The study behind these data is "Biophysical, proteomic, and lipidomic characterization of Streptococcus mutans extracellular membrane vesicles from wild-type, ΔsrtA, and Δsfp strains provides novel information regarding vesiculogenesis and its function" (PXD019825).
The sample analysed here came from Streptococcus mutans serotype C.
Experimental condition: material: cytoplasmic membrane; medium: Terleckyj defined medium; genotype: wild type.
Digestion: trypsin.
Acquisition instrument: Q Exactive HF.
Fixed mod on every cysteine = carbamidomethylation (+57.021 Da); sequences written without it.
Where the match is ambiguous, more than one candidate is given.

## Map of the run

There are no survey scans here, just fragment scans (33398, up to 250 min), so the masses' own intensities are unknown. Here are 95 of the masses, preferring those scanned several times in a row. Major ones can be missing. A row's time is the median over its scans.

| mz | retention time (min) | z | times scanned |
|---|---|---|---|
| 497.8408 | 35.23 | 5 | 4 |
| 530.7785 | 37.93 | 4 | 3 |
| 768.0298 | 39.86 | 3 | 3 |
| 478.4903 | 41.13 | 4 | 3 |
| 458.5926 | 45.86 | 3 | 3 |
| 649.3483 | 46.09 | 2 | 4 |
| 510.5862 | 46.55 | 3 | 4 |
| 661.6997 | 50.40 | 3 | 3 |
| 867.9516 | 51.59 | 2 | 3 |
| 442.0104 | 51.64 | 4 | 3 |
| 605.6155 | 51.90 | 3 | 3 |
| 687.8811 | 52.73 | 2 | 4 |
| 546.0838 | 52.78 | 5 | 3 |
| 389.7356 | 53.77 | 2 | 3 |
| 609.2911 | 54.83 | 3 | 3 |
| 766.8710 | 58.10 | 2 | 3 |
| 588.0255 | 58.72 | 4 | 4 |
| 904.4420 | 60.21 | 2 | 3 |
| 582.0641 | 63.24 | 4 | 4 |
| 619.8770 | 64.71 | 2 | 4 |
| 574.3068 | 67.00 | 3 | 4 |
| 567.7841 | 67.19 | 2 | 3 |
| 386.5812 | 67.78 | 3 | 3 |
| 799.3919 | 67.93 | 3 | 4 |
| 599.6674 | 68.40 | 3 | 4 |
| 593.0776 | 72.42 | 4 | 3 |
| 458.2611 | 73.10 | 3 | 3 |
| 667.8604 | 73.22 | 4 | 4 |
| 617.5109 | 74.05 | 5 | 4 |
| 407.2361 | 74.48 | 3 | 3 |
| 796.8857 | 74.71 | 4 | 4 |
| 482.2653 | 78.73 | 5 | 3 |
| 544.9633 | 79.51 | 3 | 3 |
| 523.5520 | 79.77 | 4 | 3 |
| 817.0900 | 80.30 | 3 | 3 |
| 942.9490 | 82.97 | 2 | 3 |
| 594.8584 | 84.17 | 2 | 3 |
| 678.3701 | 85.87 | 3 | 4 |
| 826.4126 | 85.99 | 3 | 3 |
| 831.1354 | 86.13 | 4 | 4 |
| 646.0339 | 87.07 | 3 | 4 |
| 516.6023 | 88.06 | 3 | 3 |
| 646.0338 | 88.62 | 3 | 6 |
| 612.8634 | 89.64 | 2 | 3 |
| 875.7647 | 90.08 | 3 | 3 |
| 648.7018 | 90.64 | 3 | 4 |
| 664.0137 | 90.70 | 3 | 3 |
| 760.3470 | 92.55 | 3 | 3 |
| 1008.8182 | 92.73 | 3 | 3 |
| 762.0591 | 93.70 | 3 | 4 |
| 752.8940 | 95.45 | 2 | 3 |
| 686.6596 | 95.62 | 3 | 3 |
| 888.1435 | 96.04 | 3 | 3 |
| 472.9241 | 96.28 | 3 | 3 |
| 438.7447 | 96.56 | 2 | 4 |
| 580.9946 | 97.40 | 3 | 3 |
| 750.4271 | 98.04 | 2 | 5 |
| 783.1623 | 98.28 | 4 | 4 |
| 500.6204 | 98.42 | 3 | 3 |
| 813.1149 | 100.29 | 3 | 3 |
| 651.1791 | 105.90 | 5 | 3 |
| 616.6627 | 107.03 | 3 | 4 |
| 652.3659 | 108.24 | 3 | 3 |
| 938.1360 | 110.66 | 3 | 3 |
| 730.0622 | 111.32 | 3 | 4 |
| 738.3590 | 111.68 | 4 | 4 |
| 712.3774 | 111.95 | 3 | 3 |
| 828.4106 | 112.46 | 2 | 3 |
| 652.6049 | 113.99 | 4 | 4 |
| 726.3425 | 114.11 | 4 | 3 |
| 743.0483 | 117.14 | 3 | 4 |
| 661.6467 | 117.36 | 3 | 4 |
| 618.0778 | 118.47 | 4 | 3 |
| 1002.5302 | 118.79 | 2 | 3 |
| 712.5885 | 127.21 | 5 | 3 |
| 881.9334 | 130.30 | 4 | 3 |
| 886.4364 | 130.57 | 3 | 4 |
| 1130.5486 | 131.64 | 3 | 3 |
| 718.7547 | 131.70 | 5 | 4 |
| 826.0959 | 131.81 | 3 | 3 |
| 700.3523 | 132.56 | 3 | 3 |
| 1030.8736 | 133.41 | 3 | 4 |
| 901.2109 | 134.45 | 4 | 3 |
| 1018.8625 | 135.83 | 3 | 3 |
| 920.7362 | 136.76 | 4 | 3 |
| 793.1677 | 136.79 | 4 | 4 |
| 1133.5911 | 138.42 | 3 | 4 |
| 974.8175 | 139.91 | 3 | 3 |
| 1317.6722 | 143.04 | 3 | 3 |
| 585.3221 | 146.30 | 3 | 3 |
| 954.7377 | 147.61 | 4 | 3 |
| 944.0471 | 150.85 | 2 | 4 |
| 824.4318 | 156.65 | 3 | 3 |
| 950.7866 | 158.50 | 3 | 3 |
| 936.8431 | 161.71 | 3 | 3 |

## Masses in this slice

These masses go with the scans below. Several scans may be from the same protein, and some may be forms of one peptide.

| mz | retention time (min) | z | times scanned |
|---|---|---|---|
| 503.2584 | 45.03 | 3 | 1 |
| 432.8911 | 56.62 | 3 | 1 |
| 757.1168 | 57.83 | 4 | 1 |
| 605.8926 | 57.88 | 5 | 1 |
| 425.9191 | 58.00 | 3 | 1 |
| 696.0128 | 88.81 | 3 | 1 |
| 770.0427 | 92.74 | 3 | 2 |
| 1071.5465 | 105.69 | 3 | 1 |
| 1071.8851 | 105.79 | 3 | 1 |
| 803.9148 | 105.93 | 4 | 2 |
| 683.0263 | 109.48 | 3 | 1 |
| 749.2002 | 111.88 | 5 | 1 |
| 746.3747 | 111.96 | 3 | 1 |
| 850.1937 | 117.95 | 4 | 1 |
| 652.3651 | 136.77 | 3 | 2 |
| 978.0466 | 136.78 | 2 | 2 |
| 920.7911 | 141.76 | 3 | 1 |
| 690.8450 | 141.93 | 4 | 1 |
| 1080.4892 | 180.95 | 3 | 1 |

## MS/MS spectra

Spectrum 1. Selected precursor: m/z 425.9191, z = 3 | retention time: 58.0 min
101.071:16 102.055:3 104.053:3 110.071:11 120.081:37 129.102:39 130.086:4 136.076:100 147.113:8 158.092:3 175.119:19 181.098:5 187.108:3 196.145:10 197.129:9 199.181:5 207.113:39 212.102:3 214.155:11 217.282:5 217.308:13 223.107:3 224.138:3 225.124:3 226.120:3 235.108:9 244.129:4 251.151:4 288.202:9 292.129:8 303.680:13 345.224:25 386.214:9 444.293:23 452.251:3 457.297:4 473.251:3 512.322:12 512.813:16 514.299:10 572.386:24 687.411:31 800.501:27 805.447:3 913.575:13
Assignment: AYQLLDKVGLR [confident]
Peak labels: 175.119 y1; 288.202 y2; 345.224 y3; 444.293 y4; 572.386 y5; 687.411 y6; 800.501 y7; 913.575 y8; 457.297 y8^2+; 235.108 b2; 158.092 y1-NH3; 512.322 y9-H2O^2+; 512.813 y9-NH3^2+; 207.113 a2; 244.129 internal DK; 292.129 internal YQ; 101.071 imm(Q); 136.076 imm(Y)

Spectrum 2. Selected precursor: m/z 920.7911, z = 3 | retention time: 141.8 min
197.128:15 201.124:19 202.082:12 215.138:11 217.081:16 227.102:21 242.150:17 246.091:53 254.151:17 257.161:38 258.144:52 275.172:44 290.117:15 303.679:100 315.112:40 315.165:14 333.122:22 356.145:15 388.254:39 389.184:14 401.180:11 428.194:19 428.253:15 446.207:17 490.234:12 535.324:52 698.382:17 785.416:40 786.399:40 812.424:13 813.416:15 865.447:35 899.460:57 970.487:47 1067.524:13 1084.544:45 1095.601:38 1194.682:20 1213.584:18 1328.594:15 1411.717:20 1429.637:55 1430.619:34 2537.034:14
Assignment: MNSLLATVITGMVTDENANSYFIQK [confident]
Peak labels: 275.172 y2; 388.254 y3; 535.324 y4; 698.382 y5; 785.416 y6; 899.460 y7; 970.487 y8; 1084.544 y9; 1213.584 y10; 1328.594 y11; 1429.637 y12; 246.091 b2; 333.122 b3; 446.207 b4; 257.161 y2-H2O; 258.144 y2-NH3; 1067.524 y9-NH3; 315.112 b3-H2O; 428.194 b4-H2O; 812.424 b8-H2O; 813.416 b8-NH3; 197.128 internal IT-H2O; 201.124 internal SL; 202.082 internal NS; 215.138 internal IT; 217.081 internal TD; 242.150 internal IQ; 290.117 internal TGM; 315.165 internal NSL; 389.184 internal TGMV; 428.253 internal NSLL

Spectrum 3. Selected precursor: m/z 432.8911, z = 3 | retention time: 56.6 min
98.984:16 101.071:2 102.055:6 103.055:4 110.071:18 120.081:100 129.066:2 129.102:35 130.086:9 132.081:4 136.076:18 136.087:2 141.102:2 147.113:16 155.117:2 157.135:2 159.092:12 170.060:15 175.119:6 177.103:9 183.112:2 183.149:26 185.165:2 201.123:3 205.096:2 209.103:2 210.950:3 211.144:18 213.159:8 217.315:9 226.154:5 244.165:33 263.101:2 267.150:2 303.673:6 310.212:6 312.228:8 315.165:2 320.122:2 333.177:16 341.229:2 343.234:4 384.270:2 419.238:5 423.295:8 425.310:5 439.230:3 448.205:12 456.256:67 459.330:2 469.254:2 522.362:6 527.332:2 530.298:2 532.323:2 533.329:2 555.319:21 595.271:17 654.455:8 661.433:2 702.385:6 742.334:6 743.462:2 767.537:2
Assignment: RAIDVFFDGEK [confident]
Peak labels: 147.113 y1; 333.177 y3; 448.205 y4; 595.271 y5; 742.334 y6; 341.229 b3; 456.256 b4; 555.319 b5; 702.385 b6; 129.102 y1-H2O; 130.086 y1-NH3; 315.165 y3-H2O; 439.230 b4-NH3; 527.332 a5; 263.101 internal FD; 320.122 internal FDG; 102.055 imm(E); 120.081 imm(F)

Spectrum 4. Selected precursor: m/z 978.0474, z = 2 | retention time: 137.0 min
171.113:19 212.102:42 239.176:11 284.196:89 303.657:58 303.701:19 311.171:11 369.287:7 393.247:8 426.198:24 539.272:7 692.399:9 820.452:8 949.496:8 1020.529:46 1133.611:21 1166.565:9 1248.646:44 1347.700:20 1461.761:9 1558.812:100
Assignment: LGLLPNVDIAEQALDFVK [confident]
Peak labels: 393.247 y3; 692.399 y6; 820.452 y7; 949.496 y8; 1020.529 y9; 1133.611 y10; 1248.646 y11; 1347.700 y12; 1461.761 y13; 1558.812 y14; 171.113 b2; 284.196 b3; 212.102 internal PN; 311.171 internal PNV; 426.198 internal PNVD

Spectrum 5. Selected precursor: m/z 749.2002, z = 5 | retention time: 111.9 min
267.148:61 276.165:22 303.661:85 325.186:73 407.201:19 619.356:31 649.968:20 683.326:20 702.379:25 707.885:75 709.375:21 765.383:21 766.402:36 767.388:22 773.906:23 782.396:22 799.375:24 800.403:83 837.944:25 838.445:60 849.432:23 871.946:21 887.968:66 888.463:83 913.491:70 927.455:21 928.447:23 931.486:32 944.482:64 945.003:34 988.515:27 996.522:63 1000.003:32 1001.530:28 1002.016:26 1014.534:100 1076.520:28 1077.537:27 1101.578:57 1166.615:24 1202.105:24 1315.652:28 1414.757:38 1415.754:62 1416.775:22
Assignment: FFPHTAVITPNLAEAELLTQ[Deamidated]MPIKNLDDMKAAAK isolated at M+2 [possible] / FFPHTAVITPNLAEAELLTQMPIKNLDDMKAAAK isolated at M+3 [unlikely]
Peak labels, assuming the first: 619.356 y6; 1076.520 y10; 1414.757 y13; 707.885 y13^2+; 837.944 y15^2+; 888.463 y16^2+; 945.003 y17^2+; 1001.530 y18^2+; 1101.578 y20^2+; 800.403 b7; 913.491 b8; 1014.534 b9; 944.482 y9-H2O; 683.326 b6-H2O; 782.396 b7-H2O; 996.522 b9-H2O; 267.148 a2; 325.186 internal PNL; 407.201 internal PHTA; 838.445 y15^2+ 13C; 1415.754 y13 13C

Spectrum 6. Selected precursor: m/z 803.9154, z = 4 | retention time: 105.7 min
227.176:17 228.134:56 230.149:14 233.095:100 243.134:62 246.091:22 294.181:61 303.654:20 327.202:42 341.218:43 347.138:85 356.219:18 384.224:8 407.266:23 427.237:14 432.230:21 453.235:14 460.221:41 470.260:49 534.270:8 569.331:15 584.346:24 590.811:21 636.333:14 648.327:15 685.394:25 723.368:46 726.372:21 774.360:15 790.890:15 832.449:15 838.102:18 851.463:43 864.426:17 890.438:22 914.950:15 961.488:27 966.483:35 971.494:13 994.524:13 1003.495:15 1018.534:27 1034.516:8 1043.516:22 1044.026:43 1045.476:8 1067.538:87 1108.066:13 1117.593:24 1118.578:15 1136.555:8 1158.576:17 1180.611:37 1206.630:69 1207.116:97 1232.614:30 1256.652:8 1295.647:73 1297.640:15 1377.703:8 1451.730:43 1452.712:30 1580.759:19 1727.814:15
Assignment: TMNLLEVPTKGSITFEGVDITDKSNDIFK [confident]
Peak labels: 294.181 y2; 407.266 y3; 636.333 y5; 723.368 y6; 851.463 y7; 966.483 y8; 1067.538 y9; 534.270 y9^2+; 1180.611 y10; 590.811 y10^2+; 1295.647 y11; 648.327 y11^2+; 1451.730 y13; 726.372 y13^2+; 1580.759 y14; 790.890 y14^2+; 864.426 y15^2+; 914.950 y16^2+; 971.494 y17^2+; 1043.516 y19^2+; 1206.630 y22^2+; 233.095 b2; 347.138 b3; 460.221 b4; 1377.703 y12-NH3; 1034.516 y19-H2O^2+; 432.230 a4; 227.176 internal LL; 228.134 internal NL; 230.149 internal TK; 243.134 internal LE; 246.091 internal MN; 327.202 internal PTK; 341.218 internal NLL; 356.219 internal LLE; 384.224 internal PTKG; 470.260 internal NLLE; 1044.026 y19^2+ 13C

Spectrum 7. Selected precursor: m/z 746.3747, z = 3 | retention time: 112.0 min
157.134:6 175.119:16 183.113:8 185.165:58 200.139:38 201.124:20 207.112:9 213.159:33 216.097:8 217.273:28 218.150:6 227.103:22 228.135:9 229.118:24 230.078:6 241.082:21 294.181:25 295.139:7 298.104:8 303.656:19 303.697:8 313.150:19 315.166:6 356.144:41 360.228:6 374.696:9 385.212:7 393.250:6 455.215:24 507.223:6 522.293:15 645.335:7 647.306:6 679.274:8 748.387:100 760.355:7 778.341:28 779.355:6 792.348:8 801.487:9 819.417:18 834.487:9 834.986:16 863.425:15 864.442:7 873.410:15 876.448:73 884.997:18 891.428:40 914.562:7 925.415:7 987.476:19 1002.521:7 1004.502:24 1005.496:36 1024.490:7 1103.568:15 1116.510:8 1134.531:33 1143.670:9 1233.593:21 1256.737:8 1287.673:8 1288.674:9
Assignment: VIFMDDGIIVEEGAPEEVFK [confident]
Peak labels: 294.181 y2; 393.250 y3; 522.293 y4; 748.387 y6; 374.696 y6^2+; 819.417 y7; 876.448 y8; 1005.496 y9; 1134.531 y10; 1233.593 y11; 213.159 b2; 360.228 b3; 778.341 b7; 891.428 b8; 1004.502 b9; 1103.568 b10; 987.476 y9-H2O; 1116.510 y10-H2O; 873.410 b8-H2O; 185.165 a2; 201.124 internal VE-CO; 227.103 internal PE; 229.118 internal VE; 356.144 internal PEE; 455.215 internal PEEV; 507.223 internal IFMD

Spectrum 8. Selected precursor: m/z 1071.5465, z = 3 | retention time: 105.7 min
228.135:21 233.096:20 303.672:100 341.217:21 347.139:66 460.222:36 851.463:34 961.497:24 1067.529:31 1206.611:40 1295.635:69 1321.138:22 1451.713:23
The same neutral mass as scan 6, in a different charge state and at about the same time. Recurring here: scan 6's b2, b3, b4, y7, y9, y11, y13 and y22^2+.
Assignment: TMNLLEVPTKGSITFEGVDITDKSNDIFK [probable]
Peak labels: 851.463 y7; 1067.529 y9; 1295.635 y11; 1451.713 y13; 1206.611 y22^2+; 233.096 b2; 347.139 b3; 460.222 b4; 228.135 internal NL; 341.217 internal NLL

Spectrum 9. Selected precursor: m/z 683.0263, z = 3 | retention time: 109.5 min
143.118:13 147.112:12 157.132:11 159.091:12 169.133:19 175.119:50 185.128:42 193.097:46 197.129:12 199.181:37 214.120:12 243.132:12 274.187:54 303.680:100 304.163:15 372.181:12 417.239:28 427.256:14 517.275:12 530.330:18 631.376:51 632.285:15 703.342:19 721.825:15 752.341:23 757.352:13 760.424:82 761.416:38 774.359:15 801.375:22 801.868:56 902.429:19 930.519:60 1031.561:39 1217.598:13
Assignment: LALEEQFNATGIETIIER [confident]
Peak labels: 175.119 y1; 304.163 y2; 417.239 y3; 530.330 y4; 631.376 y5; 760.424 y6; 930.519 y8; 1031.561 y9; 185.128 b2; 427.256 b4; 157.132 a2; 243.132 internal LE

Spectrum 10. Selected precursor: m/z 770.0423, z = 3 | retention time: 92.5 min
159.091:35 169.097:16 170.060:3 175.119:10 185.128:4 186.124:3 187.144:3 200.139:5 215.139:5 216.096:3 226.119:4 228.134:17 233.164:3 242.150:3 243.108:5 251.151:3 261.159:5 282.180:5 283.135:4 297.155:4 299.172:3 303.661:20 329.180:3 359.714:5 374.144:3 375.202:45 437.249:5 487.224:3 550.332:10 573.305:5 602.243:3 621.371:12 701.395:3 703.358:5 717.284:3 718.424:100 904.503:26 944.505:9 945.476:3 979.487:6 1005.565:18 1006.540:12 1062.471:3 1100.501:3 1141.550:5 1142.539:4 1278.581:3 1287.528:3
Assignment: LAGPAYDNMQNQTWPAIVYR [confident]
Peak labels: 175.119 y1; 437.249 y3; 550.332 y4; 621.371 y5; 718.424 y6; 359.714 y6^2+; 904.503 y7; 185.128 b2; 242.150 b3; 573.305 b6; 701.395 y6-NH3; 169.097 internal PA; 226.119 internal AGP; 243.108 internal QN; 282.180 internal PAI; 297.155 internal AGPA; 159.091 imm(W)

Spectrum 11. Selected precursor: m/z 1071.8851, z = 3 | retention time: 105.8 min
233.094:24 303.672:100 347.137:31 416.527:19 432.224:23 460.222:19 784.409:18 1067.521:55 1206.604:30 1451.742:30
Assignment: TMNLLEVPTKGSITFEGVDITDKSNDIFK isolated at M+1 [possible]
Peak labels: 1067.521 y9; 1451.742 y13; 1206.604 y22^2+; 233.094 b2; 347.137 b3; 460.222 b4; 432.224 a4

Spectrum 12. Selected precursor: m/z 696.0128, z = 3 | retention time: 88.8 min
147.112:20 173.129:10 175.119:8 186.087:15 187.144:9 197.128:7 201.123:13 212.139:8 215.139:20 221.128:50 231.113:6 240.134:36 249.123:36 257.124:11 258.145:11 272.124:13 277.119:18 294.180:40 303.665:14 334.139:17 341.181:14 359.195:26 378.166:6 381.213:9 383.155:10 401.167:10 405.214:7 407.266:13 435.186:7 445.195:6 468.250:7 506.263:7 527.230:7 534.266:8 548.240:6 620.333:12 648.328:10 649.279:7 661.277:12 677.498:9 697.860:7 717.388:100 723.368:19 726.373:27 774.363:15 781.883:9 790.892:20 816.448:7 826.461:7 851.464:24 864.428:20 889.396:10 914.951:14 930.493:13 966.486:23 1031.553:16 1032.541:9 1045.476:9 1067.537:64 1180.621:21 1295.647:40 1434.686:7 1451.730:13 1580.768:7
Against scan 8, this peptide measures about 1126.60 Da lighter. Shared peaks include that scan's y7, y9, y11 and y13.
Assignment: GSITFEGVDITDKSNDIFK [confident]
Peak labels: 147.112 y1; 294.180 y2; 407.266 y3; 723.368 y6; 851.464 y7; 966.486 y8; 1067.537 y9; 534.266 y9^2+; 1180.621 y10; 1295.647 y11; 648.328 y11^2+; 697.860 y12^2+; 1451.730 y13; 726.373 y13^2+; 1580.768 y14; 790.892 y14^2+; 864.428 y15^2+; 914.951 y16^2+; 258.145 b3; 359.195 b4; 506.263 b5; 781.883 y14-H2O^2+; 240.134 b3-H2O; 341.181 b4-H2O; 774.363 b15-NH3^2+; 173.129 internal SI-CO; 187.144 internal IT-CO; 197.128 internal IT-H2O; 201.123 internal SI; 215.139 internal IT; 221.128 internal TF-CO; 231.113 internal TF-H2O; 249.123 internal TF; 272.124 internal GVD; 277.119 internal FE; 334.139 internal FEG; 378.166 internal TFE; 401.167 internal EGVD; 435.186 internal TFEG; 445.195 internal DITD
Probably mixed in: ANAMGVPSLTITNVPGSTLSR, charge 3, m/z 696.04; its peaks: 175.119 y1; 186.087 b2; 257.124 b3; 620.333 y6; 717.388 y7; 1031.553 y10

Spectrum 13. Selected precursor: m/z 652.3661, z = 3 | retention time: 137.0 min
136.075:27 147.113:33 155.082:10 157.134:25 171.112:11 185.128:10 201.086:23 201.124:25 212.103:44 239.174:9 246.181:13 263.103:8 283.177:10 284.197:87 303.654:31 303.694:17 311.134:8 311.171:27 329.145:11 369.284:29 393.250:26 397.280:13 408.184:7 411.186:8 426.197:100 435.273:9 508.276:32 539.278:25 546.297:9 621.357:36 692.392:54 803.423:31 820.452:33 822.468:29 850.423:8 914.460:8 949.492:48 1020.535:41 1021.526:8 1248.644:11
Same neutral mass as scan 4, at another charge and at about the same time. Shared peaks include scan 4's b2, b3, y3, y6, y7, y8, y9 and y11.
Assignment: LGLLPNVDIAEQALDFVK [confident]
Peak labels: 147.113 y1; 246.181 y2; 393.250 y3; 508.276 y4; 621.357 y5; 692.392 y6; 820.452 y7; 949.492 y8; 1020.535 y9; 1248.644 y11; 171.112 b2; 284.197 b3; 397.280 b4; 822.468 b8; 803.423 y7-NH3; 369.284 a4; 157.134 internal IA-CO; 185.128 internal IA; 201.086 internal AE; 212.103 internal PN; 263.103 internal DF; 311.171 internal PNV; 329.145 internal NVD; 426.197 internal PNVD; 539.278 internal PNVDI

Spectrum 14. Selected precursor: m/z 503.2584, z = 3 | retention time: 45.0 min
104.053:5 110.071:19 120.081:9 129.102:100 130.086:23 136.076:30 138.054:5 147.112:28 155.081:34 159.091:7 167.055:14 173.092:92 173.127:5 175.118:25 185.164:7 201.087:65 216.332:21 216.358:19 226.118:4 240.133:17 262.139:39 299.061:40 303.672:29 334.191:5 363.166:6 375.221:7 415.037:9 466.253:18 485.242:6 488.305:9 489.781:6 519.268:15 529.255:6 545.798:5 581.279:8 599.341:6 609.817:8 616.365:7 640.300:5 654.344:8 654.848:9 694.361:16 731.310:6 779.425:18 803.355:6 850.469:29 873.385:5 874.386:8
Assignment: AEAEEKAYQLLDK [confident]
Peak labels: 147.112 y1; 262.139 y2; 375.221 y3; 488.305 y4; 616.365 y5; 779.425 y6; 850.469 y7; 489.781 y8^2+; 654.344 y11^2+; 201.087 b2; 129.102 y1-H2O; 130.086 y1-NH3; 599.341 y5-NH3; 545.798 y9-NH3^2+; 609.817 y10-H2O^2+; 640.300 b6-H2O; 874.386 b8-H2O; 173.092 a2; 363.166 internal AYQ; 136.076 imm(Y); 654.848 y11^2+ 13C

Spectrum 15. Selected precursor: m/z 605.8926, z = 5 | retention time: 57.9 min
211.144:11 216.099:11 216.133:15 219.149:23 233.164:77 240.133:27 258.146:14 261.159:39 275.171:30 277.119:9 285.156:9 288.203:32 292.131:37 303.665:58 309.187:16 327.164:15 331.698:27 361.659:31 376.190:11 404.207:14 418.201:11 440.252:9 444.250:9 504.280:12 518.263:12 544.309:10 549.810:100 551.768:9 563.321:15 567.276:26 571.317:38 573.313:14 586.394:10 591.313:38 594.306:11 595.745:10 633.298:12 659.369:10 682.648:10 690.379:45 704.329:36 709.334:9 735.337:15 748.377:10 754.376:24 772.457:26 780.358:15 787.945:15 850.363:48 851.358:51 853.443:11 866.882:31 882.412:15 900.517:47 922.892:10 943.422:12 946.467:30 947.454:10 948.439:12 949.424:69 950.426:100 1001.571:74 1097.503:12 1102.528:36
Assignment: VSKEFVYQAIQHSDQYGVNQHYEKQ [probable]
Peak labels: 275.171 y2; 404.207 y3; 567.276 y4; 704.329 y5; 1102.528 y9; 551.768 y9^2+; 633.298 y10^2+; 866.882 y14^2+; 444.250 b4; 591.313 b5; 690.379 b6; 853.443 b7; 258.146 y2-NH3; 518.263 b9-NH3^2+; 563.321 a5; 504.280 internal KEFV

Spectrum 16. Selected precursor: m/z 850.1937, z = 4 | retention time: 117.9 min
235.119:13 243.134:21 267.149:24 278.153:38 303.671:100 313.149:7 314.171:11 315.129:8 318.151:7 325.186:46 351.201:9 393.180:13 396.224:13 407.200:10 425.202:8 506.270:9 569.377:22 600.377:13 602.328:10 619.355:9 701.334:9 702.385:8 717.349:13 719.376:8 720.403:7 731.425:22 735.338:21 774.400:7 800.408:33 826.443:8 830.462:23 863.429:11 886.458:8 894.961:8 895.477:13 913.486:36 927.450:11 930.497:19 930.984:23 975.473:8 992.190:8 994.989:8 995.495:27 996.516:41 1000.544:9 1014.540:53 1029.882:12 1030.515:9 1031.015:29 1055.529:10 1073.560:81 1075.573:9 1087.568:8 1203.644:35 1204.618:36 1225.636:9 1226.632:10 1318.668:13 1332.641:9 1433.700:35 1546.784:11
Assignment: FFPHTAVITPNLAEAELLTQMPIKNLDDMK [confident]
Peak labels: 278.153 y2; 393.180 y3; 735.338 y6; 863.429 y7; 1073.560 y9; 1204.618 y10; 1332.641 y11; 1433.700 y12; 717.349 y12^2+; 1546.784 y13; 894.961 y15^2+; 930.497 y16^2+; 994.989 y17^2+; 1030.515 y18^2+; 701.334 b6; 800.408 b7; 913.486 b8; 1014.540 b9; 1225.636 b11; 1055.529 y9-H2O; 886.458 y15-NH3^2+; 895.477 b8-H2O; 996.516 b9-H2O; 267.149 a2; 235.119 internal PH; 243.134 internal EL; 313.149 internal TPN; 314.171 internal LAE; 325.186 internal PNL; 396.224 internal PNLA; 407.200 internal PHTA; 506.270 internal PHTAV; 619.355 internal PHTAVI; 1226.632 b11 13C

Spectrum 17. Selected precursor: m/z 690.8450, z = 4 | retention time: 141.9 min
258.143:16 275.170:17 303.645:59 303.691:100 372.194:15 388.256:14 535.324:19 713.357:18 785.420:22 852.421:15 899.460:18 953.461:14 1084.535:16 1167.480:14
Same neutral mass as scan 2, in a different charge state and at about the same time. The peaks in common include that scan's y2, y3, y4, y6, y7 and y9.
Assignment: MNSLLATVITGMVTDENANSYFIQK [probable]
Peak labels: 275.170 y2; 388.256 y3; 535.324 y4; 785.420 y6; 899.460 y7; 1084.535 y9; 258.143 y2-NH3; 953.461 y8-NH3; 713.357 b7-H2O

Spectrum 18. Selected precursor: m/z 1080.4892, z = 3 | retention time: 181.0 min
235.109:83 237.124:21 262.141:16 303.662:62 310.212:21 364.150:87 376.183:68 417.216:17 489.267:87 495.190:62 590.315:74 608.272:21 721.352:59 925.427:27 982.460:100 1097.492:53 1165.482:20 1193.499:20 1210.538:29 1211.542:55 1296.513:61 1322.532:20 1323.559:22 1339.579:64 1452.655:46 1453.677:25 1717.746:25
Assignment: SFEMLENDAQMILTYLENN[Deamidated]GGFMTLNDK [confident]
Peak labels: 262.141 y2; 376.183 y3; 489.267 y4; 590.315 y5; 721.352 y6; 925.427 y8; 982.460 y9; 1097.492 y10; 1211.542 y11; 1453.677 y13; 1717.746 y15; 235.109 b2; 364.150 b3; 495.190 b4; 608.272 b5; 1165.482 b10; 1296.513 b11; 1323.559 y12-NH3

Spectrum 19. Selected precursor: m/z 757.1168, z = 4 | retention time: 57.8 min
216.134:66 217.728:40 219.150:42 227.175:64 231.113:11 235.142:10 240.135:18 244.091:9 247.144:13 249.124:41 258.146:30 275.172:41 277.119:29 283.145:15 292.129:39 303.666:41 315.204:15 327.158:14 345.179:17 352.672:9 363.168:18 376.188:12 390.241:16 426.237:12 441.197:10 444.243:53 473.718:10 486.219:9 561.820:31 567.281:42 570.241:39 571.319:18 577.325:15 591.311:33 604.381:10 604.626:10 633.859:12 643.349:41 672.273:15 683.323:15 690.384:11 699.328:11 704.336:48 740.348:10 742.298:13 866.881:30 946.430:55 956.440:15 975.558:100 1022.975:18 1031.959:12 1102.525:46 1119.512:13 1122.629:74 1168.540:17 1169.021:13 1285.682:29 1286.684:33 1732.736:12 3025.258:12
The same neutral mass as scan 15, in a different charge state and at about the same time. Recurring here: scan 15's b4, b5, b6, y2, y4, y5, y9 and y14^2+.
Assignment: VSKEFVYQAIQHSDQYGVNQHYEKQ [probable]
Peak labels: 275.172 y2; 567.281 y4; 704.336 y5; 352.672 y5^2+; 946.430 y7; 473.718 y7^2+; 1102.525 y9; 1732.736 y14; 866.881 y14^2+; 1022.975 y17^2+; 1168.540 y19^2+; 315.204 b3; 444.243 b4; 591.311 b5; 690.384 b6; 258.146 y2-NH3; 426.237 b4-H2O; 345.179 internal SKE; 363.168 internal YQA; 376.188 internal EFV

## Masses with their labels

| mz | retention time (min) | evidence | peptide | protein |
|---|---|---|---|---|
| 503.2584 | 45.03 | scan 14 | AEAEEKAYQLLDK | Amino acid ABC transporter ATP-binding protein (A0AAX1K0P0) |
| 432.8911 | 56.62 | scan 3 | RAIDVFFDGEK | thiD |
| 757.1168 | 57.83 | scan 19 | VSKEFVYQAIQHSDQYGVNQHYEKQ | thiD |
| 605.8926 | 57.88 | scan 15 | VSKEFVYQAIQHSDQYGVNQHYEKQ | thiD |
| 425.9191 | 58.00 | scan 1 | AYQLLDKVGLR | Amino acid ABC transporter ATP-binding protein (A0AAX1K0P0) |
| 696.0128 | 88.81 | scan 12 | GSITFEGVDITDKSNDIFK | Amino acid ABC transporter ATP-binding protein (A0AAX1K0P0) |
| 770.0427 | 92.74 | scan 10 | LAGPAYDNMQNQTWPAIVYR | S1 RNA-binding domain-containing protein (A0AAX1K3U7) |
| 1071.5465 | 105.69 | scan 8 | TMNLLEVPTKGSITFEGVDITDKSNDIFK | Amino acid ABC transporter ATP-binding protein (A0AAX1K0P0) |
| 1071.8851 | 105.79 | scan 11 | TMNLLEVPTKGSITFEGVDITDKSNDIFK isolated at M+1 (uncertain) | Amino acid ABC transporter ATP-binding protein (A0AAX1K0P0), if the peptide is right |
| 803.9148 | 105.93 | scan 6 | TMNLLEVPTKGSITFEGVDITDKSNDIFK | Amino acid ABC transporter ATP-binding protein (A0AAX1K0P0) |
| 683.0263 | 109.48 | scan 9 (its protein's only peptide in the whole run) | LALEEQFNATGIETIIER | Farnesyl diphosphate synthase (A0AAX1JZF5) (rests on one peptide) |
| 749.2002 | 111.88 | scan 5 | FFPHTAVITPNLAEAELLTQ[Deamidated]MPIKNLDDMKAAAK isolated at M+2 (uncertain) | thiD |
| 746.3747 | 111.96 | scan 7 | VIFMDDGIIVEEGAPEEVFK | Amino acid ABC transporter ATP-binding protein (A0AAX1K0P0) |
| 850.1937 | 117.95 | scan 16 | FFPHTAVITPNLAEAELLTQMPIKNLDDMK | thiD |
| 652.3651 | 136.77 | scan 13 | LGLLPNVDIAEQALDFVK | thiD |
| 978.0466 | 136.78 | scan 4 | LGLLPNVDIAEQALDFVK | thiD |
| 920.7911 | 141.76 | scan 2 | MNSLLATVITGMVTDENANSYFIQK | S1 RNA-binding domain-containing protein (A0AAX1K3U7) |
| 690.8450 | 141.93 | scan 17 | MNSLLATVITGMVTDENANSYFIQK | S1 RNA-binding domain-containing protein (A0AAX1K3U7) |
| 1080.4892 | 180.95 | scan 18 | SFEMLENDAQMILTYLENN[Deamidated]GGFMTLNDK | S1 RNA-binding domain-containing protein (A0AAX1K3U7) |

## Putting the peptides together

- Scans 1, 6, 7, 8, 12 and 14: 5 peptides of Amino acid ABC transporter ATP-binding protein (IGS65_005115, A0AAX1K0P0). These scans cover residues 50-78, 115-131 and 210-229 of its 244 residues. Scan 11 may belong here too.
- Scans 2, 10, 17 and 18: 3 peptides of S1 RNA-binding domain-containing protein (IGS65_000640, A0AAX1K3U7). These scans cover residues 1-25, 142-161 and 217-244 of its 286 residues.
- Scans 3, 4, 5, 13, 15, 16 and 19: 5 peptides of pyridoxal kinase (thiD, Q8DWH0). These scans cover residues 76-93, 126-159, 181-191 and 231-255 of its 255 residues.